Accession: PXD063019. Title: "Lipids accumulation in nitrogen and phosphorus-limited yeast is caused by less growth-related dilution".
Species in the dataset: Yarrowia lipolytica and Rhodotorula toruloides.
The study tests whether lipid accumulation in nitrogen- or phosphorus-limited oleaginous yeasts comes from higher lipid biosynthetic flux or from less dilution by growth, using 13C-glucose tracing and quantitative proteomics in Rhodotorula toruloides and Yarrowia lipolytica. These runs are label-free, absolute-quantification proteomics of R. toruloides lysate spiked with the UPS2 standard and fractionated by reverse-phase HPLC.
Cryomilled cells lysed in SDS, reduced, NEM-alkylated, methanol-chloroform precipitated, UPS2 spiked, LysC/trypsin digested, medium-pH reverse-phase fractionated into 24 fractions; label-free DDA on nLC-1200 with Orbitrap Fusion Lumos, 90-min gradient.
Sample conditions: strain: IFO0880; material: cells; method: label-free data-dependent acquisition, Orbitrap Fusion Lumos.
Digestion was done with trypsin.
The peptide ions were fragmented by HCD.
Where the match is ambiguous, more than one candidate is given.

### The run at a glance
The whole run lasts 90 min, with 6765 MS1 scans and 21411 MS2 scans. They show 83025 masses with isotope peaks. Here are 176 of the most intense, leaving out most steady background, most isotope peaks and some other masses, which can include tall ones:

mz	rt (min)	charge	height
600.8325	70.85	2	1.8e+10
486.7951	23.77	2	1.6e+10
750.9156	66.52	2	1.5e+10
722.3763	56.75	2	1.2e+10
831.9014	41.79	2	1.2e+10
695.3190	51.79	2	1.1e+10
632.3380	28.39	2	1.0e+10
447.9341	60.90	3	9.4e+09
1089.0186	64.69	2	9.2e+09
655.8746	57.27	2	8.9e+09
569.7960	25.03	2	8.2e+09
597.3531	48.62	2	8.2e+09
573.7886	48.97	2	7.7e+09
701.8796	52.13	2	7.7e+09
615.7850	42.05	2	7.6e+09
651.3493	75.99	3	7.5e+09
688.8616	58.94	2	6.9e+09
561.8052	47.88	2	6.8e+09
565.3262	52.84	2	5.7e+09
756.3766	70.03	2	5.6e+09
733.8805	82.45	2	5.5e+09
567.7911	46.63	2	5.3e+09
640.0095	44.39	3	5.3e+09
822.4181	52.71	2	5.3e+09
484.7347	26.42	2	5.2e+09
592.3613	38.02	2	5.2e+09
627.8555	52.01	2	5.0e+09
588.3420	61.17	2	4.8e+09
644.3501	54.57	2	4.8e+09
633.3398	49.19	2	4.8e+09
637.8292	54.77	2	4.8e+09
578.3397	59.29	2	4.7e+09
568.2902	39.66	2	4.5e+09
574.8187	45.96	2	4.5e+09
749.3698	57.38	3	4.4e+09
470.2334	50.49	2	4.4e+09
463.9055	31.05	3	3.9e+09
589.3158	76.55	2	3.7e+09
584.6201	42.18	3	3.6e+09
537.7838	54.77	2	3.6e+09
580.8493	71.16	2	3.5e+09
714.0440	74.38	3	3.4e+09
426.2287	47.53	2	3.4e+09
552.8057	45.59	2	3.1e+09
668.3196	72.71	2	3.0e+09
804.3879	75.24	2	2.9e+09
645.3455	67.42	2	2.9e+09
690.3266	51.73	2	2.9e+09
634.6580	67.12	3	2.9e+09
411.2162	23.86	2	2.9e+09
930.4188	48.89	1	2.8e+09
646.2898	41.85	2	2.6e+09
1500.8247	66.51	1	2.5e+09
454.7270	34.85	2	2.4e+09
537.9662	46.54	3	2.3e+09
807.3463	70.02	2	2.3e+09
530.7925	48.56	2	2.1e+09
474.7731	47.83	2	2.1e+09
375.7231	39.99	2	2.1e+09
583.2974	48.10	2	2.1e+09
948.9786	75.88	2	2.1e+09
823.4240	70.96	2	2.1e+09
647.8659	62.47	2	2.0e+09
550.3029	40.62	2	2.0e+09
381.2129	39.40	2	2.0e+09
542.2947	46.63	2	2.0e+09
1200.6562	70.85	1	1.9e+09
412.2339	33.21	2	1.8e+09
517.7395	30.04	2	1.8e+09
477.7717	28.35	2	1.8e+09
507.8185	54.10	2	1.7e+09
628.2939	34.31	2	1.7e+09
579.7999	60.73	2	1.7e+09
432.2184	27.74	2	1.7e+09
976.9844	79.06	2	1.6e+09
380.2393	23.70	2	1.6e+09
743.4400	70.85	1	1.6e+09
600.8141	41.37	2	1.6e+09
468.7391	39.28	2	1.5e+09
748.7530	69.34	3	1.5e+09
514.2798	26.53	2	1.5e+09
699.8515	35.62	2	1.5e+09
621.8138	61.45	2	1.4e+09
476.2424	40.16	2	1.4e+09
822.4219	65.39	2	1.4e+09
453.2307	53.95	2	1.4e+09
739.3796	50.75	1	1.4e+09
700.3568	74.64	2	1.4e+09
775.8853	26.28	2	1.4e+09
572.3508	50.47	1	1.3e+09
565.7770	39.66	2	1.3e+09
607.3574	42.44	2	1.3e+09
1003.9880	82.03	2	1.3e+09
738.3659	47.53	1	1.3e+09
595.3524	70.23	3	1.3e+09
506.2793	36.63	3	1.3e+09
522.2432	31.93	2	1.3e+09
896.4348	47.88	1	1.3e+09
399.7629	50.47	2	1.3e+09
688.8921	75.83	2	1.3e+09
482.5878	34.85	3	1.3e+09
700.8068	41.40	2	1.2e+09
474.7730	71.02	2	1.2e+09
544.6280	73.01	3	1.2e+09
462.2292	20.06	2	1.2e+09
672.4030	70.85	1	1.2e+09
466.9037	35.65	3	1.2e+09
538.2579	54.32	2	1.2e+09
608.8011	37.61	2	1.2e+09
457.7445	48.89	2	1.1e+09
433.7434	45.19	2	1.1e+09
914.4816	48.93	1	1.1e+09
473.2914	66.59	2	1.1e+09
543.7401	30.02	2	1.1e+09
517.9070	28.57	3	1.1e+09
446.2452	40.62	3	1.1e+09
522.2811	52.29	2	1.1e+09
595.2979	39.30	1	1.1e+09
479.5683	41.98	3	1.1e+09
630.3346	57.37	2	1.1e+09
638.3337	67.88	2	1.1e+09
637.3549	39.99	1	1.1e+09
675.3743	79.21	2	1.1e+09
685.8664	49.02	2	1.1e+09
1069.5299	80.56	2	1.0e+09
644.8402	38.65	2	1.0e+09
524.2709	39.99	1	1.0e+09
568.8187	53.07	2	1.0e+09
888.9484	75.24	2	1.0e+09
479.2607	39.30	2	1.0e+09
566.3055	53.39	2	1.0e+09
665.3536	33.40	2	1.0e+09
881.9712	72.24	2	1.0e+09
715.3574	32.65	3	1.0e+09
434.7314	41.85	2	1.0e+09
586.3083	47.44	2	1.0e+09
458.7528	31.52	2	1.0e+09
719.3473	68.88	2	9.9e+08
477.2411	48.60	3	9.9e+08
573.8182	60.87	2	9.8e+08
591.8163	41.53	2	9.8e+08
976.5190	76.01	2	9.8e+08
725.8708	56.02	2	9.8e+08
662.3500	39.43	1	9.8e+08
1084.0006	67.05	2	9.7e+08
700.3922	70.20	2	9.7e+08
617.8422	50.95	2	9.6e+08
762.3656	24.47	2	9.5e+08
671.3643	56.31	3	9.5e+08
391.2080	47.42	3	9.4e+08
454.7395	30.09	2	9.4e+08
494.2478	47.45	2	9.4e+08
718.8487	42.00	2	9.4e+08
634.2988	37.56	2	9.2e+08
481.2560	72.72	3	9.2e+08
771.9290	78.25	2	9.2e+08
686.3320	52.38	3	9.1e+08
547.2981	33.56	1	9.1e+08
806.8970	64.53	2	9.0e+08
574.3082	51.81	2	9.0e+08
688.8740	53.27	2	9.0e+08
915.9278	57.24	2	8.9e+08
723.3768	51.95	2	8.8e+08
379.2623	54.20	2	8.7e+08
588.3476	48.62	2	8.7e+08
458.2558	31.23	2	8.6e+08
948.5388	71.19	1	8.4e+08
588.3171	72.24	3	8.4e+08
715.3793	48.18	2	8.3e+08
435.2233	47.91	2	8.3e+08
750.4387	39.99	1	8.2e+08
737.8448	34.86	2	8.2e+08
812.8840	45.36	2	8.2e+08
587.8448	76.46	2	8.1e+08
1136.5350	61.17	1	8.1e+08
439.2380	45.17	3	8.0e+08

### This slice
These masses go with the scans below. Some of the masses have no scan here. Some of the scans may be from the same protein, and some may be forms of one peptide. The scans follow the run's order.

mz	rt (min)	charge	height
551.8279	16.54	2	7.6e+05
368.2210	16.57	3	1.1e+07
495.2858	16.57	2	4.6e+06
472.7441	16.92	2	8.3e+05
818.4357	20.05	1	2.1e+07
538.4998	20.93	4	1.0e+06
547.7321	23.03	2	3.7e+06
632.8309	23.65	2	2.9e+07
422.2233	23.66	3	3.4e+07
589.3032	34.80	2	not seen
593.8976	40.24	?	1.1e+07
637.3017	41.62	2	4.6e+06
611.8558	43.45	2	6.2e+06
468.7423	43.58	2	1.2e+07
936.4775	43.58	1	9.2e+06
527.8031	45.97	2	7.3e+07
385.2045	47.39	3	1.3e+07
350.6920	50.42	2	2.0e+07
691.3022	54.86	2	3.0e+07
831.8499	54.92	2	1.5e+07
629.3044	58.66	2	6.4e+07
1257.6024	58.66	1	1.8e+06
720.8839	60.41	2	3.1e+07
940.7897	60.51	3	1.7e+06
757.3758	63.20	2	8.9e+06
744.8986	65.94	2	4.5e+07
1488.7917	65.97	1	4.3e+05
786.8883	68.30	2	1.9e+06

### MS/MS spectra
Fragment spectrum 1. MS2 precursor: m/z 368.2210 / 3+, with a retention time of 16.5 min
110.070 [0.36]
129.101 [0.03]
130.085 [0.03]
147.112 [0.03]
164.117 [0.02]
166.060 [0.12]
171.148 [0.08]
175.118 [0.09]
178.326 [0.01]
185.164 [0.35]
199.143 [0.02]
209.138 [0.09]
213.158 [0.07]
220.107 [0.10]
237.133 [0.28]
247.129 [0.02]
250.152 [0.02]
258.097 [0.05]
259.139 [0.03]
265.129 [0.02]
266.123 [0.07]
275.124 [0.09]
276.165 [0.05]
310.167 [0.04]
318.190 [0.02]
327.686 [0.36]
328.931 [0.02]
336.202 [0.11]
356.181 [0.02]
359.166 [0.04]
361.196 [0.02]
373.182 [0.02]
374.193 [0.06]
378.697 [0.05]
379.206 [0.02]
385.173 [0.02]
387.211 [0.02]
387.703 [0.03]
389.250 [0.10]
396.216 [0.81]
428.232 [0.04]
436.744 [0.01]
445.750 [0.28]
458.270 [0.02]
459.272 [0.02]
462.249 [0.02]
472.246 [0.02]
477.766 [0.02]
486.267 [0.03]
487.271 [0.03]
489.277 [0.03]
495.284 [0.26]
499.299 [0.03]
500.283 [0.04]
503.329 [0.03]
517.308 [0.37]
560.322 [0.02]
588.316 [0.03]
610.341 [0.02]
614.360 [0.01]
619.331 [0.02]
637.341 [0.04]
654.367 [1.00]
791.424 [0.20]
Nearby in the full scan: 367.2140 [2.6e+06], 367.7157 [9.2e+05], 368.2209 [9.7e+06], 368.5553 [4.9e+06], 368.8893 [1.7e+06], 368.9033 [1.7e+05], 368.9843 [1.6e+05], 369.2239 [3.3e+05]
Potential peptides:
1. IVVHHQITR, 0.99
Peak annotations: 654.37 -> y5 | 396.22 -> y6++ | 517.31 -> y4 | 327.69 -> y5++ | 110.07 -> imm(H) | 185.16 -> a2 | 237.13 -> VH internal | 445.75 -> y7++ | 495.28 -> y8++ | 791.42 -> y6 | 336.20 -> VVH internal | 389.25 -> y3 | 209.14 -> VH-CO internal | 175.12 -> y1 | 275.12 -> HH internal | 171.15 -> VV-CO internal | 213.16 -> b2 | 266.12 -> HQ internal | 374.19 -> VHH internal | 276.17 -> y2 | 637.34 -> y5-NH3 | 500.28 -> y4-NH3 | 499.30 -> y4-H2O | 259.14 -> y2-NH3 | 387.70 -> y6-NH3++ | 379.21 -> HQI internal | 387.21 -> y6-H2O++ | 247.13 -> HH-CO internal | 250.15 -> y4-H2O++ | 199.14 -> VV internal | 436.74 -> y7-H2O++

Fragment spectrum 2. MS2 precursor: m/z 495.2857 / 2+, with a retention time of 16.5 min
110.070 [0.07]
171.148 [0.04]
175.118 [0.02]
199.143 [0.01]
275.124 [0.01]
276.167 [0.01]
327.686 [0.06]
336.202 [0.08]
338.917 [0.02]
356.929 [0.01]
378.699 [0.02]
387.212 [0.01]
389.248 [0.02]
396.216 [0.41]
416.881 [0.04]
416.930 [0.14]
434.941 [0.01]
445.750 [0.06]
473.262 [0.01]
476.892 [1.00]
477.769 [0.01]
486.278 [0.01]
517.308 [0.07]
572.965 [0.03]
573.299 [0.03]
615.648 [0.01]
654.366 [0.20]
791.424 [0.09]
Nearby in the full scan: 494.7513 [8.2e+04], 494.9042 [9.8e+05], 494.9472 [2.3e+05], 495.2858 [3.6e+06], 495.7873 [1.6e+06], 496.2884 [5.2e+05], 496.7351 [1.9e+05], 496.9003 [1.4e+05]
Against scan 1, the neutral mass is about 113.08 Da lighter. The two peak together, so the shorter may have broken off the longer in the ion source. Recurring here: that scan's y2, y3, y4, y5, y5++, y6, y6++ and y7++.
Potential peptides:
1. VVHHQITR, 0.99
Peak annotations: 396.22 -> y6++ | 654.37 -> y5 | 791.42 -> y6 | 336.20 -> b3 | 517.31 -> y4 | 110.07 -> imm(H) | 445.75 -> y7++ | 327.69 -> y5++ | 171.15 -> a2 | 175.12 -> y1 | 389.25 -> y3 | 275.12 -> HH internal | 199.14 -> b2 | 486.28 -> parent-H2O++ | 473.26 -> b4 | 387.21 -> y6-H2O++ | 276.17 -> y2

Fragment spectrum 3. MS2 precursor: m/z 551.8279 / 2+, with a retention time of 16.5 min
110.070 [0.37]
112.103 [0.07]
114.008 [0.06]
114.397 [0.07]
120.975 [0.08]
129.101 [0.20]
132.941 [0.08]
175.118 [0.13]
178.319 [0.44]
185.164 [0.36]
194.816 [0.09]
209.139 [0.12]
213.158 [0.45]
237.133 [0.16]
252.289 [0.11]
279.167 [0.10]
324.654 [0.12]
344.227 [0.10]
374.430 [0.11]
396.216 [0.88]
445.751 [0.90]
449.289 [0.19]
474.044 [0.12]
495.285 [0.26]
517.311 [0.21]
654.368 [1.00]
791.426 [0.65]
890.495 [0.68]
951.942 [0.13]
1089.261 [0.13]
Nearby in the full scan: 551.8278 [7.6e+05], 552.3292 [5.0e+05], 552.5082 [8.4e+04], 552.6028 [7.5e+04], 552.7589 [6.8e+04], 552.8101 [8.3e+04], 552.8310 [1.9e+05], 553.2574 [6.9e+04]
Same neutral mass as scan 1, at another charge and at about the same time. Shared peaks include scan 1's b2, y1, y4, y5, y6, y6++, y7++ and y8++.
Potential peptides:
1. IVVHHQITR, 0.99
Peak annotations: 654.37 -> y5 | 445.75 -> y7++ | 396.22 -> y6++ | 890.50 -> y7 | 791.43 -> y6 | 213.16 -> b2 | 110.07 -> imm(H) | 185.16 -> a2 | 495.29 -> y8++ | 517.31 -> y4 | 449.29 -> b4 | 237.13 -> VH internal | 175.12 -> y1 | 209.14 -> VH-CO internal

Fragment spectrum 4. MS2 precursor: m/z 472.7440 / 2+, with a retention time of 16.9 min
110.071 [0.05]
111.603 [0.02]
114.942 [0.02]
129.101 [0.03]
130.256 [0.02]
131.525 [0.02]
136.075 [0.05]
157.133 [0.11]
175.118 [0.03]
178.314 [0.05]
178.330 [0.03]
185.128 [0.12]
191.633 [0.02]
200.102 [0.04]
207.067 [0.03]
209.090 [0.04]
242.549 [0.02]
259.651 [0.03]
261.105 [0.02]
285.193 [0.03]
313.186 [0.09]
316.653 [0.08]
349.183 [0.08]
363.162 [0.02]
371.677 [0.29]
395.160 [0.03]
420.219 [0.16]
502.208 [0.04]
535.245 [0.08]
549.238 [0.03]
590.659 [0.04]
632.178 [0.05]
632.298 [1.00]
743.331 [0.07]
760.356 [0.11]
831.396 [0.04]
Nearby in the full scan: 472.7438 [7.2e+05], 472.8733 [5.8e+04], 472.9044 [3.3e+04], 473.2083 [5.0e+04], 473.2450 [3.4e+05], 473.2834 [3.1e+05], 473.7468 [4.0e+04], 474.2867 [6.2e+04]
Potential peptides:
1. LAQPDASSR, 0.98
Peak annotations: 632.30 -> y6 | 371.68 -> y7-H2O++ | 420.22 -> y4 | 185.13 -> b2 | 157.13 -> a2 | 760.36 -> y7 | 313.19 -> b3 | 349.18 -> y3 | 316.65 -> y6++ | 535.25 -> y5 | 743.33 -> y7-NH3 | 200.10 -> AQ internal | 831.40 -> y8 | 285.19 -> a3 | 175.12 -> y1

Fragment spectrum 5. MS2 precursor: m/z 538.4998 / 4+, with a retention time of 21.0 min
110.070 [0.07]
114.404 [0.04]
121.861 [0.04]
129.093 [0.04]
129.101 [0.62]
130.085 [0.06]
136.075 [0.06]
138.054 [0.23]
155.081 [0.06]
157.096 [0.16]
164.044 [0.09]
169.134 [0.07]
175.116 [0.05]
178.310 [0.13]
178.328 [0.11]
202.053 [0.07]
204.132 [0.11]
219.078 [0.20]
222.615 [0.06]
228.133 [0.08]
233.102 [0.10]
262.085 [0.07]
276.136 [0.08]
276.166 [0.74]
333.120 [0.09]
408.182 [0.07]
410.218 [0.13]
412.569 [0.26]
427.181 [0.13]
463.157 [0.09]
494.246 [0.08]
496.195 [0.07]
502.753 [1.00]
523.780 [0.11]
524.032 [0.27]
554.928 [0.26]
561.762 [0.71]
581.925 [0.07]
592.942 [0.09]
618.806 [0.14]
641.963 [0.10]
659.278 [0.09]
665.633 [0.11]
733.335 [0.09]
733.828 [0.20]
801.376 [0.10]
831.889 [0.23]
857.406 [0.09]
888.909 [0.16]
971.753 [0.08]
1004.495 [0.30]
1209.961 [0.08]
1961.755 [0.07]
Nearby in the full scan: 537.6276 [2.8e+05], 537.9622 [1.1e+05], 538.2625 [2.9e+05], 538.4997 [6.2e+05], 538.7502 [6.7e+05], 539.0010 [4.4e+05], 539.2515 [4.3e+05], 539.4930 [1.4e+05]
Potential peptides: unidentified

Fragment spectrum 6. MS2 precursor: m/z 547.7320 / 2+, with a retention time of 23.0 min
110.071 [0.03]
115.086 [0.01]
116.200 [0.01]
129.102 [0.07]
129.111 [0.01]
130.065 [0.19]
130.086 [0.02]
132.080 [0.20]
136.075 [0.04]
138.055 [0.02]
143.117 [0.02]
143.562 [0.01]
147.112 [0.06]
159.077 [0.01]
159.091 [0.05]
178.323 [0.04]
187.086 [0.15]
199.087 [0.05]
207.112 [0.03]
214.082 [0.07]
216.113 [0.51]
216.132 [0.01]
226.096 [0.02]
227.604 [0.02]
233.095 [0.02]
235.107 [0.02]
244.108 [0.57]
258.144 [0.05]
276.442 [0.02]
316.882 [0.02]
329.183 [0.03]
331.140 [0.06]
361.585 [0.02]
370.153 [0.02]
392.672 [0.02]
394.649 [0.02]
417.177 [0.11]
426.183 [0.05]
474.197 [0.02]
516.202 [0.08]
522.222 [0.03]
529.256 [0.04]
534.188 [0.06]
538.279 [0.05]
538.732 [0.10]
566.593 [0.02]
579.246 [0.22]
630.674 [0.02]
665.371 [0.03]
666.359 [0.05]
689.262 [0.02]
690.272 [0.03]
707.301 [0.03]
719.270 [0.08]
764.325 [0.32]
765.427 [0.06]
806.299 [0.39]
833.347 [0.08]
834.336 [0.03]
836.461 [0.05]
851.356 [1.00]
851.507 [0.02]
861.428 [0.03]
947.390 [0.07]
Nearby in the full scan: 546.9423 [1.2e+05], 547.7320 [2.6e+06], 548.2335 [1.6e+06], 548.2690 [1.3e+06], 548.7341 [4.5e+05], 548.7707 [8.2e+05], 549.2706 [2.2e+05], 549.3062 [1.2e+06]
Potential peptides: unassigned
Part of the spectrum fits: TGVAVAEYRK, charge 2, m/z 547.30; its peaks: 147.11 -> y1 | 159.08 -> b2 | 258.14 -> b3 | 329.18 -> b4 | 666.36 -> y5 | 765.43 -> y6 | 836.46 -> y7

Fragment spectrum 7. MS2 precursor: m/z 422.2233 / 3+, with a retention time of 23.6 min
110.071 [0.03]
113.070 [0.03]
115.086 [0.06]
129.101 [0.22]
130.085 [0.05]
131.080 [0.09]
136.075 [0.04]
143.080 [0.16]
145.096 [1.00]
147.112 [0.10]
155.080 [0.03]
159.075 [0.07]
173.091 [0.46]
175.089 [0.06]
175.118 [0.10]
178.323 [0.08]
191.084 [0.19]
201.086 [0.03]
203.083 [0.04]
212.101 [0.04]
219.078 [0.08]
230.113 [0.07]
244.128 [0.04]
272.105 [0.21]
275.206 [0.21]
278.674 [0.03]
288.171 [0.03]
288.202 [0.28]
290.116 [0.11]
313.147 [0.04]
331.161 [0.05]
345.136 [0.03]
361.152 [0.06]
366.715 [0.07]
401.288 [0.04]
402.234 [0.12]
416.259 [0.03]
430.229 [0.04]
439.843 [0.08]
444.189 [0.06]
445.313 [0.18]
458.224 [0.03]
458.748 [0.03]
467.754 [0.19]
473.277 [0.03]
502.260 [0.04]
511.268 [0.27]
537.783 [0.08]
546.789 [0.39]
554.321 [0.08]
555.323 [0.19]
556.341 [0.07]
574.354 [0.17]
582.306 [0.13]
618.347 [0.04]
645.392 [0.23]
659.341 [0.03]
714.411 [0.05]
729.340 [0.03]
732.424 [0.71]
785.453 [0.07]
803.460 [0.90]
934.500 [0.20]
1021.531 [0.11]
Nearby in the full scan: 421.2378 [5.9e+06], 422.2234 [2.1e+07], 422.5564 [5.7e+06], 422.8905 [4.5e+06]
Potential peptides:
1. TAASMASAEGIKK, 0.99
Peak annotations: 145.10 -> a2 | 803.46 -> y8 | 732.42 -> y7 | 173.09 -> b2 | 546.79 -> y11++ | 511.27 -> y10++ | 645.39 -> y6 | 129.10 -> y1-H2O | 275.21 -> y2 | 272.11 -> ASM-H2O internal | 934.50 -> y9 | 191.08 -> SM-CO internal | 467.75 -> y9++ | 445.31 -> y4 | 574.35 -> y5 | 143.08 -> AA internal | 582.31 -> y12++ | 402.23 -> y8++ | 290.12 -> ASM internal | 1021.53 -> y10 | 147.11 -> y1 | 131.08 -> AS-CO internal | 537.78 -> y11-H2O++ | 219.08 -> SM internal | 230.11 -> AAS internal | 785.45 -> y8-H2O | 159.08 -> AS internal | 366.72 -> y7++ | 556.34 -> y5-H2O | 175.09 -> MA-CO internal | 361.15 -> AASM internal | 115.09 -> AA-CO internal | 444.19 -> b5-H2O | 130.09 -> y1-NH3 | 331.16 -> b4 | 714.41 -> y7-H2O | 502.26 -> y10-H2O++ | 244.13 -> b3 | 212.10 -> AAS-H2O internal | 203.08 -> MA internal | 313.15 -> b4-H2O | 458.75 -> y9-H2O++ | 201.09 -> AE internal | 278.67 -> y5-H2O++ | 155.08 -> b2-H2O

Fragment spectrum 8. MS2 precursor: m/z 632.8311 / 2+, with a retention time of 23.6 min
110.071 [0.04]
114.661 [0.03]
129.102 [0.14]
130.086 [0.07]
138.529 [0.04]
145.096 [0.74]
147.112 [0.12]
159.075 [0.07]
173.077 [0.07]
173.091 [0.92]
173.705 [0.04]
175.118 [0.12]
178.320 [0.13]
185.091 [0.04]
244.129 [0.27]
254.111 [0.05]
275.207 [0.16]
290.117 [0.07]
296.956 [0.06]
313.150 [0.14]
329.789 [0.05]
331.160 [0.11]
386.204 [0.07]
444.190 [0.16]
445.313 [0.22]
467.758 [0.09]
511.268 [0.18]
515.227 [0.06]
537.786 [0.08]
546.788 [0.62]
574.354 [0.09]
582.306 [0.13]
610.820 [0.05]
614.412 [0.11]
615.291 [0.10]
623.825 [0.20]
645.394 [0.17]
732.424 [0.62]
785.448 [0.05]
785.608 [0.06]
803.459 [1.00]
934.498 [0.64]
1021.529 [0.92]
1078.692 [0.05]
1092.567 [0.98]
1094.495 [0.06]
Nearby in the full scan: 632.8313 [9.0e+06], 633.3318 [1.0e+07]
The same neutral mass as scan 7, at another charge and at about the same time. Recurring here: that scan's y7, y8, y9, y9++, y10, y10++, y11++ and y12++.
Potential peptides:
1. TAASMASAEGIKK, 0.99
Peak annotations: 803.46 -> y8 | 1092.57 -> y11 | 1021.53 -> y10 | 173.09 -> b2 | 145.10 -> a2 | 934.50 -> y9 | 732.42 -> y7 | 546.79 -> y11++ | 244.13 -> b3 | 445.31 -> y4 | 623.83 -> parent-H2O++ | 511.27 -> y10++ | 645.39 -> y6 | 444.19 -> b5-H2O | 275.21 -> y2 | 313.15 -> b4-H2O | 129.10 -> y1-H2O | 582.31 -> y12++ | 147.11 -> y1 | 331.16 -> b4 | 467.76 -> y9++ | 574.35 -> y5 | 537.79 -> y11-H2O++ | 290.12 -> ASM internal | 130.09 -> y1-NH3 | 159.08 -> AS internal | 515.23 -> b6-H2O | 785.45 -> y8-H2O

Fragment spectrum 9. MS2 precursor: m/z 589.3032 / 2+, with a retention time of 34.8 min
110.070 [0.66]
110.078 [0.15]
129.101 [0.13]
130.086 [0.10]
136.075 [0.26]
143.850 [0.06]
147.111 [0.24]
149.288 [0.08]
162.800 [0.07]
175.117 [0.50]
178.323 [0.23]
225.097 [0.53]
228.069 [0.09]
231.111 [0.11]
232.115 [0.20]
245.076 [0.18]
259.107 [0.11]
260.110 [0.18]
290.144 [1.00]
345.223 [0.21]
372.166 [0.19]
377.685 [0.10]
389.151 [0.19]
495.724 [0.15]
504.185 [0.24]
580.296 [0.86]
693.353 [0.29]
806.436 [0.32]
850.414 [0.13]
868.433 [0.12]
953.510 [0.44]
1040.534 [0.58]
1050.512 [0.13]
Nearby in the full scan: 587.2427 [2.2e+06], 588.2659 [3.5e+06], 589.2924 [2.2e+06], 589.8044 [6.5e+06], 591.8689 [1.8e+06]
Potential peptides:
1. HSFIGGPTAYK, 0.99
Peak annotations: 580.30 -> parent-H2O++ | 110.07 -> imm(H) | 1040.53 -> y10 | 225.10 -> b2 | 953.51 -> y9 | 806.44 -> y8 | 693.35 -> y7 | 136.08 -> imm(Y) | 147.11 -> y1 | 372.17 -> b3 | 850.41 -> b9-H2O | 129.10 -> y1-H2O | 868.43 -> b9 | 130.09 -> y1-NH3

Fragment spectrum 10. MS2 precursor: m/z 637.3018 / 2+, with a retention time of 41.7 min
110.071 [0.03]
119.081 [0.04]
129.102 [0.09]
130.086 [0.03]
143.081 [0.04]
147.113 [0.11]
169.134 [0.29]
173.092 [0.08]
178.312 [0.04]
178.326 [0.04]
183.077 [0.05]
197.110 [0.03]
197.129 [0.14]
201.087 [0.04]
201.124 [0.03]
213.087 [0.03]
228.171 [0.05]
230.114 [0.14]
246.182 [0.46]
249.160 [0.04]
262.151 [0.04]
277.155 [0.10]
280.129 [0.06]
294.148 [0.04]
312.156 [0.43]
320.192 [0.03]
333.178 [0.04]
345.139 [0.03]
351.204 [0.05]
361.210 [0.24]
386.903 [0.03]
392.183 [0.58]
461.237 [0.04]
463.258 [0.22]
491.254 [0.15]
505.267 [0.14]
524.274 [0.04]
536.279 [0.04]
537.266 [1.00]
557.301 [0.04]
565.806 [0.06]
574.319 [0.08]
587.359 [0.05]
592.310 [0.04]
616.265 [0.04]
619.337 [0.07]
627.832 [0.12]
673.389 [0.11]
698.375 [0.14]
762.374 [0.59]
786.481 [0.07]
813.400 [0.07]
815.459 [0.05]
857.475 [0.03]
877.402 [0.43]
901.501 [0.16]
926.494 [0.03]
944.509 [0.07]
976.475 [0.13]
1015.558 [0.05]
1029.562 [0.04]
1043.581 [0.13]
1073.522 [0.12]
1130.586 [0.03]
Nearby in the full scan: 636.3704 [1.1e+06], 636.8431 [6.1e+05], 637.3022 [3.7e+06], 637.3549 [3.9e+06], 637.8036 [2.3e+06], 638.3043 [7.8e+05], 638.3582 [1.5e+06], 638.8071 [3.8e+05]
Potential peptides:
1. EAPVDPEELM[Oxidation]K, 0.99
Peak annotations: 537.27 -> y9++ | 762.37 -> y6 | 312.16 -> PVD internal | 877.40 -> y7 | 505.27 -> y9-CH4SO++ | 698.38 -> y6-CH4SO | 976.48 -> y8 | 1073.52 -> y9 | 147.11 -> y1 | 129.10 -> y1-H2O | 173.09 -> a2 | 813.40 -> y7-CH4SO | 280.13 -> b3-H2O | 183.08 -> b2-H2O | 294.15 -> y2 | 536.28 -> y4 | 201.09 -> b2 | 616.27 -> PEELM[Oxidation] internal | 130.09 -> y1-NH3

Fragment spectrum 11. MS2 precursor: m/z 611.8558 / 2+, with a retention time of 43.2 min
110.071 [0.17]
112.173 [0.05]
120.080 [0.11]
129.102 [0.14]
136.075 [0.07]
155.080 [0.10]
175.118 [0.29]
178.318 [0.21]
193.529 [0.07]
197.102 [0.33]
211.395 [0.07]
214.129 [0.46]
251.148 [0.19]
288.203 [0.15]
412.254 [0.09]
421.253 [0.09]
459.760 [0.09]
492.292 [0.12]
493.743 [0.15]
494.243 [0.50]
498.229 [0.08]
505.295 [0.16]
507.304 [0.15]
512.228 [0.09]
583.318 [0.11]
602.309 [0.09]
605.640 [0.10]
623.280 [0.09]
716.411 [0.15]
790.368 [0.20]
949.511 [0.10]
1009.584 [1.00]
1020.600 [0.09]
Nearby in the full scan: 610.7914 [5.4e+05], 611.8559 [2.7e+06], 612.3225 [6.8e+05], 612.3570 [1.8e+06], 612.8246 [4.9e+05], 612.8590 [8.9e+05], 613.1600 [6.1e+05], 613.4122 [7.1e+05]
Potential peptides:
1. GRPPVPPTFVR, 0.85
Peak annotations: 1009.58 -> y9 | 214.13 -> b2 | 197.10 -> b2-NH3 | 175.12 -> y1 | 505.30 -> y9++ | 716.41 -> y6 | 507.30 -> b5 | 120.08 -> imm(F) | 949.51 -> b9 | 421.25 -> y3

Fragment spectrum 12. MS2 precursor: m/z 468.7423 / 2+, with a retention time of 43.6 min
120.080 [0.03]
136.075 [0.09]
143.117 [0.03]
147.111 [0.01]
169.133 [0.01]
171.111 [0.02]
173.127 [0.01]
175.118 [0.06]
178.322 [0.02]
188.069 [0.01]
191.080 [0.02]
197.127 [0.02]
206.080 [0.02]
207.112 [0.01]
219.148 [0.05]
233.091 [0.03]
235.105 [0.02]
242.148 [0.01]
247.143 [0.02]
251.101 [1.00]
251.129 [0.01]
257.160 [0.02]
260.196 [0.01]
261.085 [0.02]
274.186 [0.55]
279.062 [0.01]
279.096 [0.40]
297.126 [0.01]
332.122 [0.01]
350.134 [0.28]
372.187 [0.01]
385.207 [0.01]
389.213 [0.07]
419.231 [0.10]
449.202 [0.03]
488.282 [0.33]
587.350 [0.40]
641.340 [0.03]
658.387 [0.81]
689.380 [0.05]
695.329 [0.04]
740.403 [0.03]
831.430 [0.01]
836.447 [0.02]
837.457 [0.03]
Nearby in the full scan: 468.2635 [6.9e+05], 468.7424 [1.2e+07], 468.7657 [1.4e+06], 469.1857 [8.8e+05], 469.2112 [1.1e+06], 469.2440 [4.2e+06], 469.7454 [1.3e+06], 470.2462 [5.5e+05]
Potential peptides:
1. DYAVVDVR, 0.99
Peak annotations: 251.10 -> a2 | 658.39 -> y6 | 274.19 -> y2 | 587.35 -> y5 | 279.10 -> b2 | 488.28 -> y4 | 350.13 -> b3 | 136.08 -> imm(Y) | 389.21 -> y3 | 175.12 -> y1 | 143.12 -> AV-CO internal | 449.20 -> b4 | 171.11 -> AV internal | 257.16 -> y2-NH3 | 261.09 -> b2-H2O | 235.11 -> YA internal | 207.11 -> YA-CO internal | 332.12 -> b3-H2O | 372.19 -> y3-NH3 | 385.21 -> AVVD internal

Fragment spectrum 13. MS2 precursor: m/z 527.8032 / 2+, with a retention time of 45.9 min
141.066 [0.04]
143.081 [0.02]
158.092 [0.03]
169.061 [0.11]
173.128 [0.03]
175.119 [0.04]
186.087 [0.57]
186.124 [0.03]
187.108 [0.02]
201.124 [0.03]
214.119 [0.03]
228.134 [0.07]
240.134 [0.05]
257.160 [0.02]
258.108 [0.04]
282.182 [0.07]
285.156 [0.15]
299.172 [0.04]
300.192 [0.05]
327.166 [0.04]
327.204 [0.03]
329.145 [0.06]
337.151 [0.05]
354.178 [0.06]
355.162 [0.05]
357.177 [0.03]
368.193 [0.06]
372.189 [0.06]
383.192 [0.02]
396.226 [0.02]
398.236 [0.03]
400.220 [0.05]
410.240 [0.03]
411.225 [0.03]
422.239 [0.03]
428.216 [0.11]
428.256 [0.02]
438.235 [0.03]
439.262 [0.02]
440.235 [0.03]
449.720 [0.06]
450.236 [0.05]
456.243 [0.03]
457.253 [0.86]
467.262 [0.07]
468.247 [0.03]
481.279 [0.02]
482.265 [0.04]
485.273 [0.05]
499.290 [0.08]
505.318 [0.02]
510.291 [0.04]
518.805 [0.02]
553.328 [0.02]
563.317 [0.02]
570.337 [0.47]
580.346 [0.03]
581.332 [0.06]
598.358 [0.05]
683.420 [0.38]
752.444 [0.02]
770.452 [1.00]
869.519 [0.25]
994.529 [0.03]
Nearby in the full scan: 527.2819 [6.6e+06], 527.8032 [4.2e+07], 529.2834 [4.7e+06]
Potential peptides:
1. ANVSLLPQGR, 0.99
Peak annotations: 770.45 -> y7 | 457.25 -> y4 | 186.09 -> b2 | 570.34 -> y5 | 683.42 -> y6 | 869.52 -> y8 | 285.16 -> b3 | 169.06 -> b2-NH3 | 467.26 -> b5-H2O | 282.18 -> VSL-H2O internal | 354.18 -> b4-H2O | 581.33 -> b6-NH3 | 372.19 -> b4 | 598.36 -> b6 | 485.27 -> b5 | 355.16 -> b4-NH3 | 300.19 -> VSL internal | 175.12 -> y1 | 468.25 -> b5-NH3 | 201.12 -> SL internal | 580.35 -> b6-H2O | 173.13 -> SL-CO internal | 214.12 -> NV internal | 158.09 -> a2 | 186.12 -> NV-CO internal | 518.81 -> parent-H2O++ | 257.16 -> a3 | 187.11 -> VS internal | 752.44 -> y7-H2O | 396.23 -> LPQG internal

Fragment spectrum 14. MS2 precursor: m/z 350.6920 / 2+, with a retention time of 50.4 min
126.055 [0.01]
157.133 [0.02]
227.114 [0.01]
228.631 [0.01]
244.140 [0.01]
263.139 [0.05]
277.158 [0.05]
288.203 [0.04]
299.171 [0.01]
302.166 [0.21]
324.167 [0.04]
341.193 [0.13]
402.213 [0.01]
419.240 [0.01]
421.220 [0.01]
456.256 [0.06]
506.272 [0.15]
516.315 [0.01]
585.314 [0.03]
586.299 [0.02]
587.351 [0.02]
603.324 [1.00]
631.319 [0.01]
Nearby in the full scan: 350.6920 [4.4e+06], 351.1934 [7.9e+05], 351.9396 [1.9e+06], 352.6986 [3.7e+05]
Potential peptides: unassigned

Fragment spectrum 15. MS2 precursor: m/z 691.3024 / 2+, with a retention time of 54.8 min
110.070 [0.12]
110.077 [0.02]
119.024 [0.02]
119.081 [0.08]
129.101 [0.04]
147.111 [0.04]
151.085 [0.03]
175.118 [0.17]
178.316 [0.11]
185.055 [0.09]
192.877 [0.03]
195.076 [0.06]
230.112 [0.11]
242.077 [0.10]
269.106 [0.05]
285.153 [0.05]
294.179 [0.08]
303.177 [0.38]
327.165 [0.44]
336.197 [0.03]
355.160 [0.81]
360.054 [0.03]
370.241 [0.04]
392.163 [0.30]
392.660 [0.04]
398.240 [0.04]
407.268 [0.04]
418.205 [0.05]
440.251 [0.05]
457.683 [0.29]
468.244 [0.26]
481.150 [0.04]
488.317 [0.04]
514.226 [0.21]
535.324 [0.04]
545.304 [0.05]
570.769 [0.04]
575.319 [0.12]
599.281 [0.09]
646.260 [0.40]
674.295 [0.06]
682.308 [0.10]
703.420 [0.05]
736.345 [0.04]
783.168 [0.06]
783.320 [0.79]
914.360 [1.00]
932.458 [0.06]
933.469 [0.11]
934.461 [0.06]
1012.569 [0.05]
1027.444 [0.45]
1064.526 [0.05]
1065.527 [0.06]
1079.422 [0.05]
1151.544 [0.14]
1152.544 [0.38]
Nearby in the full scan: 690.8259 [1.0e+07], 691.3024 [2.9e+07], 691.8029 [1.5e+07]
Potential peptides:
1. SN[Ammonia-loss]GIIMHC[Nethylmaleimide]DGAR, 0.70
Peak annotations: 914.36 -> y7 | 355.16 -> b4 | 783.32 -> y6 | 1027.44 -> y8 | 327.17 -> a4 | 646.26 -> y5 | 303.18 -> y3 | 392.16 -> y6++ | 457.68 -> y7++ | 468.24 -> b5 | 514.23 -> y8++ | 175.12 -> y1 | 110.07 -> imm(H) | 242.08 -> b3 | 599.28 -> b6 | 185.06 -> b2 | 1079.42 -> b9 | 418.21 -> y4 | 440.25 -> a5 | 269.11 -> MH internal | 570.77 -> y9++ | 736.35 -> b7 | 481.15 -> HC[Nethylmaleimide]D internal

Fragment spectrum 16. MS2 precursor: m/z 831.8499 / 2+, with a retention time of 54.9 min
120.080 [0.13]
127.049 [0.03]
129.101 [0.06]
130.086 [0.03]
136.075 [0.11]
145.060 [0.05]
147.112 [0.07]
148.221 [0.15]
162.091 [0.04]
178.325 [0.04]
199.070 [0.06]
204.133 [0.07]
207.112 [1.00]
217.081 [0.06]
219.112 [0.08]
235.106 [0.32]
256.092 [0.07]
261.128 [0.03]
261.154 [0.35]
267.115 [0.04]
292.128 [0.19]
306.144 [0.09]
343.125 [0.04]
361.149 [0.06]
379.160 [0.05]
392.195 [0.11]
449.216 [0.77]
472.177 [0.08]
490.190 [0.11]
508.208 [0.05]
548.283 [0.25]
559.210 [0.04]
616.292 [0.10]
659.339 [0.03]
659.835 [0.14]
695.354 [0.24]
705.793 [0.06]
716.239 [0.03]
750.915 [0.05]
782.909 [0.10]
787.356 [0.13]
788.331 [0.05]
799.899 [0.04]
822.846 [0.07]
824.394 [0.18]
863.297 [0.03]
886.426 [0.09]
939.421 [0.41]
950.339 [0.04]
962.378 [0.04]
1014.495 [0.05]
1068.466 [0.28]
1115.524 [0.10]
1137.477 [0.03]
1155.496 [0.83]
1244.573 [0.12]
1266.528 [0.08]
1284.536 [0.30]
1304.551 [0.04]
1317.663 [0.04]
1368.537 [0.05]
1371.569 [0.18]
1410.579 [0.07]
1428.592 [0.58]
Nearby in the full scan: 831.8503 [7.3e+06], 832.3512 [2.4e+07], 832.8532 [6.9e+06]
Potential peptides:
1. SFGSESEDEFVGMGGK, 0.99
Peak annotations: 207.11 -> a2 | 1155.50 -> y11 | 449.22 -> y5 | 1428.59 -> y14 | 939.42 -> y9 | 261.15 -> y3 | 235.11 -> b2 | 1284.54 -> y12 | 1068.47 -> y10 | 548.28 -> y6 | 695.35 -> y7 | 292.13 -> b3 | 1371.57 -> y13 | 824.39 -> y8 | 120.08 -> imm(F) | 392.20 -> y4 | 490.19 -> b5-H2O | 1266.53 -> y12-H2O | 204.13 -> y2 | 147.11 -> y1 | 1410.58 -> y14-H2O | 822.85 -> parent-H2O++ | 361.15 -> b4-H2O | 217.08 -> SE internal | 705.79 -> y14-H2O++ | 199.07 -> SE-H2O internal | 129.10 -> y1-H2O | 788.33 -> y15++ | 379.16 -> b4 | 145.06 -> GS internal | 950.34 -> b9-H2O | 127.05 -> GS-H2O internal | 1137.48 -> y11-H2O | 130.09 -> y1-NH3

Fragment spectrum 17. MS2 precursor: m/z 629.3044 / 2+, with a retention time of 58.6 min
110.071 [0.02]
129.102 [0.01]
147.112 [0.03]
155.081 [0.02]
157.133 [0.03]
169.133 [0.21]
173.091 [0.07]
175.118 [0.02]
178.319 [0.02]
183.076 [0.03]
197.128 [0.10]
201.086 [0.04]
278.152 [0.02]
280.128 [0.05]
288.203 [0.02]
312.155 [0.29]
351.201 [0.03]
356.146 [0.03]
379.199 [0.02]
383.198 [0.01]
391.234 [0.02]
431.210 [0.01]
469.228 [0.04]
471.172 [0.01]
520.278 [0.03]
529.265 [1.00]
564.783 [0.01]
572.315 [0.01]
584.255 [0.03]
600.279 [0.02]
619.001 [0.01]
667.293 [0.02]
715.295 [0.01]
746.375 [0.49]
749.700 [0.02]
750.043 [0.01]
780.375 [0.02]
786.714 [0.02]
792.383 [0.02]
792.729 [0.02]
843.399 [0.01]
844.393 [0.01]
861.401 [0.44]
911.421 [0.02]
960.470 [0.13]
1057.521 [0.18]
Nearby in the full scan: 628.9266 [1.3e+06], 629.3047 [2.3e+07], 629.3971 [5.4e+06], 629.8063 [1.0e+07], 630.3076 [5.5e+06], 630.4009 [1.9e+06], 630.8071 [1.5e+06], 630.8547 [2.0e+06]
Relative to scan 10, the neutral mass is about 15.99 Da lighter. The peaks in common include scan 10's b2 and y1. Moved by the same mass: that scan's y2 to 278.15, y4 to 520.28, y6 to 746.38, y7 to 861.40, y8 to 960.47.
Potential peptides:
1. EAPVDPEELMK, 0.99
Peak annotations: 529.27 -> y9++ | 746.38 -> y6 | 861.40 -> y7 | 312.16 -> PVD internal | 169.13 -> PV-CO internal | 1057.52 -> y9 | 960.47 -> y8 | 197.13 -> PV internal | 173.09 -> a2 | 280.13 -> b3-H2O | 201.09 -> b2 | 469.23 -> PEEL internal | 183.08 -> b2-H2O | 147.11 -> y1 | 520.28 -> y4 | 356.15 -> PEE internal | 278.15 -> y2 | 667.29 -> PVDPEE internal | 379.20 -> b4-H2O | 391.23 -> y3 | 471.17 -> DPEE internal | 564.78 -> y10++ | 129.10 -> y1-H2O

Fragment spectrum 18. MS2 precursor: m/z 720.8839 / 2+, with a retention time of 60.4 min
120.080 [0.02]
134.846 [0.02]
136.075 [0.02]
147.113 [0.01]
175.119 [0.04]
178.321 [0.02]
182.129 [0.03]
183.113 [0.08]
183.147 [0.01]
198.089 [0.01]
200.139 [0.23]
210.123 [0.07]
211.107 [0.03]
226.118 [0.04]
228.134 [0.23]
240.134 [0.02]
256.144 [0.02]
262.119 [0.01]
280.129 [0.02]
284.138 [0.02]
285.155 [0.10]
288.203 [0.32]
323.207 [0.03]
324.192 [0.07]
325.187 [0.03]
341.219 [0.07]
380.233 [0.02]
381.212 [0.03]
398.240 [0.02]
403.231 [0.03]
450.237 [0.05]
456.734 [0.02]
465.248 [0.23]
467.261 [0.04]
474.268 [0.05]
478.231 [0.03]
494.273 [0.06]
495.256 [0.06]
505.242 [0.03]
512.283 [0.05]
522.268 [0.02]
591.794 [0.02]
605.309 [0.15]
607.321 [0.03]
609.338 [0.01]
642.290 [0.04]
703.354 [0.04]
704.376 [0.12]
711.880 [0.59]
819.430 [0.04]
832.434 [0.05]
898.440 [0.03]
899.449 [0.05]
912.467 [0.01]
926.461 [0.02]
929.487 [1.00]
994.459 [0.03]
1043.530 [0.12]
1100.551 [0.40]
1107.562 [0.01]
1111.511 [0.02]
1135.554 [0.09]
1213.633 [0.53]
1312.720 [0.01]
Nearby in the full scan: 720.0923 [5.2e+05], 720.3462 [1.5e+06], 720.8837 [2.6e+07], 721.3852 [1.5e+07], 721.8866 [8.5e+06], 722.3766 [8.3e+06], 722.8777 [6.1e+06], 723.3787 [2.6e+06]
Potential peptides:
1. QVLGNPQVMADLR, 0.99
Peak annotations: 929.49 -> y8 | 711.88 -> parent-H2O++ | 1213.63 -> y11 | 1100.55 -> y10 | 288.20 -> y2 | 200.14 -> a2 | 465.25 -> y8++ | 228.13 -> b2 | 605.31 -> y5 | 1043.53 -> y9 | 704.38 -> y6 | 285.16 -> LGN internal | 1135.55 -> b11-H2O | 341.22 -> b3 | 324.19 -> b3-NH3 | 210.12 -> b2-H2O | 495.26 -> b5-NH3 | 494.27 -> b5-H2O | 512.28 -> b5 | 474.27 -> y4 | 832.43 -> y7 | 175.12 -> y1 | 226.12 -> PQ internal | 819.43 -> b8-NH3 | 642.29 -> PQVMAD internal | 323.21 -> b3-H2O | 403.23 -> y3 | 607.32 -> y11++ | 211.11 -> b2-NH3 | 381.21 -> b4-NH3 | 325.19 -> PQV internal | 522.27 -> y9++ | 398.24 -> b4 | 456.73 -> y8-NH3++ | 380.23 -> b4-H2O | 609.34 -> b6 | 912.47 -> y8-NH3

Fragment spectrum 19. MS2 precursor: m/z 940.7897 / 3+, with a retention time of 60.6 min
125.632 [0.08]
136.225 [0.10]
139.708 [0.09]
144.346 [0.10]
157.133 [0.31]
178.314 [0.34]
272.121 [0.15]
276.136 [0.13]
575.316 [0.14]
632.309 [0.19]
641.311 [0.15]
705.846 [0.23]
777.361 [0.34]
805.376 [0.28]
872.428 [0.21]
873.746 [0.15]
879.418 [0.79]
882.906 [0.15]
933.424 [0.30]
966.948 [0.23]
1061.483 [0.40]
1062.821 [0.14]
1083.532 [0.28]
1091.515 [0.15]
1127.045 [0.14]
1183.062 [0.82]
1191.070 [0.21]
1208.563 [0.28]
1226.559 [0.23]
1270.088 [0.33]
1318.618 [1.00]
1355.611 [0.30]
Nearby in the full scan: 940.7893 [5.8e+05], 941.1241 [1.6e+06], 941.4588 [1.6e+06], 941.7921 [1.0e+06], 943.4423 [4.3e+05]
Potential peptides:
1. AIPSSPPTHPAPNPTFFQQDDSELAR, 0.99
Peak annotations: 1318.62 -> y24++ | 1183.06 -> y21++ | 879.42 -> y24+++ | 1061.48 -> y9 | 777.36 -> y13++ | 1270.09 -> y23++ | 157.13 -> a2 | 933.42 -> y8 | 1355.61 -> y11 | 1208.56 -> y10 | 805.38 -> y7 | 1226.56 -> y22++ | 966.95 -> y17++ | 882.91 -> y15++ | 272.12 -> PSS internal | 575.32 -> y5

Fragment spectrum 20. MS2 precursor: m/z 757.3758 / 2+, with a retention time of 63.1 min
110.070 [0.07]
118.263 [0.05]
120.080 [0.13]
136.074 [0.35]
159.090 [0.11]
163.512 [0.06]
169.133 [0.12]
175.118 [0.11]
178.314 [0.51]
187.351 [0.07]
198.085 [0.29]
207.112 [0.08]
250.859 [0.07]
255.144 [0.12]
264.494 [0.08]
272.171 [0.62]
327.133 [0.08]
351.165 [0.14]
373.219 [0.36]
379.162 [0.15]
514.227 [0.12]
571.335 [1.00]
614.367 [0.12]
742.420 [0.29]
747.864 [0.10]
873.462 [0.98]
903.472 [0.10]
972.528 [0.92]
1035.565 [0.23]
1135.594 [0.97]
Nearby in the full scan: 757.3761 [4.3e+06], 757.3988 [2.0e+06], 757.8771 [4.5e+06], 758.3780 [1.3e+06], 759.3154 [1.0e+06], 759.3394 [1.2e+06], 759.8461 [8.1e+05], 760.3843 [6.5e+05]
Potential peptides:
1. GSAYYVMQQLTPR, 0.99
Peak annotations: 873.46 -> y7 | 1135.59 -> y9 | 972.53 -> y8 | 272.17 -> y2 | 373.22 -> y3 | 136.07 -> imm(Y) | 198.09 -> b3-H2O | 742.42 -> y6 | 379.16 -> b4 | 351.17 -> a4 | 614.37 -> y5 | 255.14 -> y2-NH3 | 175.12 -> y1 | 327.13 -> YY internal

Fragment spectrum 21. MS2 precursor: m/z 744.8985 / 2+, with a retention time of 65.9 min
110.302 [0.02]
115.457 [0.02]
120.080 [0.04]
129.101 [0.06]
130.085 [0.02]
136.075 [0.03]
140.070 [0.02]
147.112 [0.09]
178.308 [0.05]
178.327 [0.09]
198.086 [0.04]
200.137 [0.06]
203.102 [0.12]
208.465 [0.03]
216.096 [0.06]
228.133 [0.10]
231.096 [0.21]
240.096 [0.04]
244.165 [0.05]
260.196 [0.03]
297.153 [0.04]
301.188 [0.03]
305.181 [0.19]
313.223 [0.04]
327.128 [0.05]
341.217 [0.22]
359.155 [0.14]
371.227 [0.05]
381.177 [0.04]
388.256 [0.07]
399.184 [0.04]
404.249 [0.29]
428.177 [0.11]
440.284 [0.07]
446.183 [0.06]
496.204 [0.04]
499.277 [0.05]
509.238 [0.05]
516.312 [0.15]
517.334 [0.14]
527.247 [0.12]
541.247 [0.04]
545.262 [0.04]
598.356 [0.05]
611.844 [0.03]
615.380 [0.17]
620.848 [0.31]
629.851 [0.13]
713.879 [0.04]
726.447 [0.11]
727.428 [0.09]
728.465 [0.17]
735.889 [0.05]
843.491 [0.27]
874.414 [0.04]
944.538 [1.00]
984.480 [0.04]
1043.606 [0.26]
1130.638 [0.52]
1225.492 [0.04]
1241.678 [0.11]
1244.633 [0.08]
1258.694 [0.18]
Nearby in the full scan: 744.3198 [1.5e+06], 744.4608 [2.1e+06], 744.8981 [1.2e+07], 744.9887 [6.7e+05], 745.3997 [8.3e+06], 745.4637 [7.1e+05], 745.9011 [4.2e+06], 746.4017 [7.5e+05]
Potential peptides:
1. TEQSVTDLVQQLK, 0.99
Peak annotations: 944.54 -> y8 | 1130.64 -> y10 | 620.85 -> y11-H2O++ | 843.49 -> y7 | 1043.61 -> y9 | 341.22 -> LVQ internal | 231.10 -> b2 | 1258.69 -> y11 | 728.47 -> y6 | 615.38 -> y5 | 516.31 -> y4 | 359.16 -> b3 | 629.85 -> y11++ | 203.10 -> a2 | 527.25 -> b5-H2O | 1241.68 -> y11-NH3 | 428.18 -> b4-H2O | 228.13 -> VQ internal | 147.11 -> y1 | 388.26 -> y3 | 446.18 -> b4 | 200.14 -> VQ-CO internal | 129.10 -> y1-H2O | 216.10 -> QS internal | 371.23 -> y3-NH3 | 735.89 -> parent-H2O++ | 598.36 -> y5-NH3 | 198.09 -> QS-H2O internal | 874.41 -> b8 | 260.20 -> y2 | 130.09 -> y1-NH3

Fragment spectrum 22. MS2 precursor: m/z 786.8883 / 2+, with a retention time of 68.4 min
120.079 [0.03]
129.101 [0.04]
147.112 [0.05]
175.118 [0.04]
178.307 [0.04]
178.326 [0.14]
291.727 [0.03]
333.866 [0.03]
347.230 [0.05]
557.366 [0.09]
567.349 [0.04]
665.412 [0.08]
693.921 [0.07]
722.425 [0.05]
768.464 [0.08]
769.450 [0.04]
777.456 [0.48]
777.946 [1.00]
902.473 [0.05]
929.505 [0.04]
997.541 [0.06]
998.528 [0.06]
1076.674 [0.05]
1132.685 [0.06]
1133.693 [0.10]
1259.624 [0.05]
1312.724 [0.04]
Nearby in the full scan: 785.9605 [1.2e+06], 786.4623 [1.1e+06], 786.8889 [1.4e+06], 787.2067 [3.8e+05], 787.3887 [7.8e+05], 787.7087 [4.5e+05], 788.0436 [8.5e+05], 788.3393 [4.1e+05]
Potential peptides: unknown

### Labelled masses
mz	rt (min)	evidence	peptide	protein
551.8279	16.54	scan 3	IVVHHQITR	FGENESH: predicted gene_8.424 protein (A0A0K3CIB7)
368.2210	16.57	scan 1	IVVHHQITR	FGENESH: predicted gene_8.424 protein (A0A0K3CIB7)
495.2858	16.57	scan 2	VVHHQITR	FGENESH: predicted gene_8.424 protein (A0A0K3CIB7)
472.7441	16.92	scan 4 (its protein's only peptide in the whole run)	LAQPDASSR	Dopey, N-terminal-domain containing protein (A0A0K3C9K5) (rests on one peptide)
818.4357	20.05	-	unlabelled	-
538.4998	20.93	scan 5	unlabelled	-
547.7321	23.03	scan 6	unlabelled	-
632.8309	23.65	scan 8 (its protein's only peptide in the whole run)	TAASMASAEGIKK	TPT-domain-containing protein (A0A2T0A3G7) (rests on one peptide)
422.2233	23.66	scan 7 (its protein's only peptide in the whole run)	TAASMASAEGIKK	TPT-domain-containing protein (A0A2T0A3G7) (rests on one peptide)
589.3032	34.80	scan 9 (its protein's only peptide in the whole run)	HSFIGGPTAYK	RHTO0S02e09648g1_1 (A0A061ANV1) (rests on one peptide)
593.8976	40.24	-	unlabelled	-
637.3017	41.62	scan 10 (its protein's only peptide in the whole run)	EAPVDPEELM[Oxidation]K	RHTO0S08e07954g1_1 (A0A061B266) (rests on one peptide)
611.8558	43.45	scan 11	GRPPVPPTFVR	BY PROTMAP: gi|472582264|gb|EMS19960.1| SH3 domain protein [Rhodosporidium toruloides NP11] gi|647399630|emb|CDR44528.1| RHTO0S09e05622g1_1 [Rhodosporidium toruloides] (A0A0K3CMR4)
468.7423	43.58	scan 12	DYAVVDVR	Rhodanese domain-containing protein (A0A0K3CPK8)
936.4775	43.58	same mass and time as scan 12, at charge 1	DYAVVDVR	Rhodanese domain-containing protein (A0A0K3CPK8)
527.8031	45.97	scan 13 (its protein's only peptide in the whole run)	ANVSLLPQGR	Protein HGH1 homolog (A0A0K3CE18) (rests on one peptide)
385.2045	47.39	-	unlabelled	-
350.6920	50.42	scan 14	unlabelled	-
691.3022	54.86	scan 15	SN[Ammonia-loss]GIIMHC[Nethylmaleimide]DGAR (uncertain)	FGENESH: predicted gene_8.424 protein (A0A0K3CIB7), if the peptide is right
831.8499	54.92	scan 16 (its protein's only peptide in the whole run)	SFGSESEDEFVGMGGK	Cell cycle checkpoint protein rad17 (A0A511KNX7) (rests on one peptide)
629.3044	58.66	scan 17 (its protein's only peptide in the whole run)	EAPVDPEELMK	RHTO0S08e07954g1_1 (A0A061B266) (rests on one peptide)
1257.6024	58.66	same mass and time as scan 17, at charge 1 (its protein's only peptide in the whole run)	EAPVDPEELMK	RHTO0S08e07954g1_1 (A0A061B266) (rests on one peptide)
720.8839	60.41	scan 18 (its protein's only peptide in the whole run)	QVLGNPQVMADLR	DNA damage-inducible protein 1 (A0A0K3C6L5) (rests on one peptide)
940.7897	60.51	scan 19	AIPSSPPTHPAPNPTFFQQDDSELAR	BY PROTMAP: gi|472582264|gb|EMS19960.1| SH3 domain protein [Rhodosporidium toruloides NP11] gi|647399630|emb|CDR44528.1| RHTO0S09e05622g1_1 [Rhodosporidium toruloides] (A0A0K3CMR4)
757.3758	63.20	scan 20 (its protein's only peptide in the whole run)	GSAYYVMQQLTPR	RHTO0S01e08636g1_1 (A0A061AKM1) (rests on one peptide)
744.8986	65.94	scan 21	TEQSVTDLVQQLK	Rhodanese domain-containing protein (A0A0K3CPK8)
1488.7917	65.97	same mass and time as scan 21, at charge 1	TEQSVTDLVQQLK	Rhodanese domain-containing protein (A0A0K3CPK8)
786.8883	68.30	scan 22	unlabelled	-

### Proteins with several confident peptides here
- Scans 1, 2 and 3: 2 peptides of FGENESH: predicted gene_8.424 protein (FGENESH: predicted gene_8.424, A0A0K3CIB7). These scans cover residues 368-376 of its 433 residues. Scan 15 may belong here too.
- Scans 11 and 19: 2 peptides of BY PROTMAP: gi|472582264|gb|EMS19960.1| SH3 domain protein [Rhodosporidium toruloides NP11] gi|647399630|emb|CDR44528.1| RHTO0S09e05622g1_1 [Rhodosporidium toruloides] (FGENESH: predicted gene_11.112, A0A0K3CMR4). These scans cover residues 691-701 and 1116-1141 of its 1345 residues.
- Scans 12 and 21: 2 peptides of Rhodanese domain-containing protein (FGENESH: predicted gene_15.55, A0A0K3CPK8). These scans cover residues 23-30 and 51-63 of its 172 residues.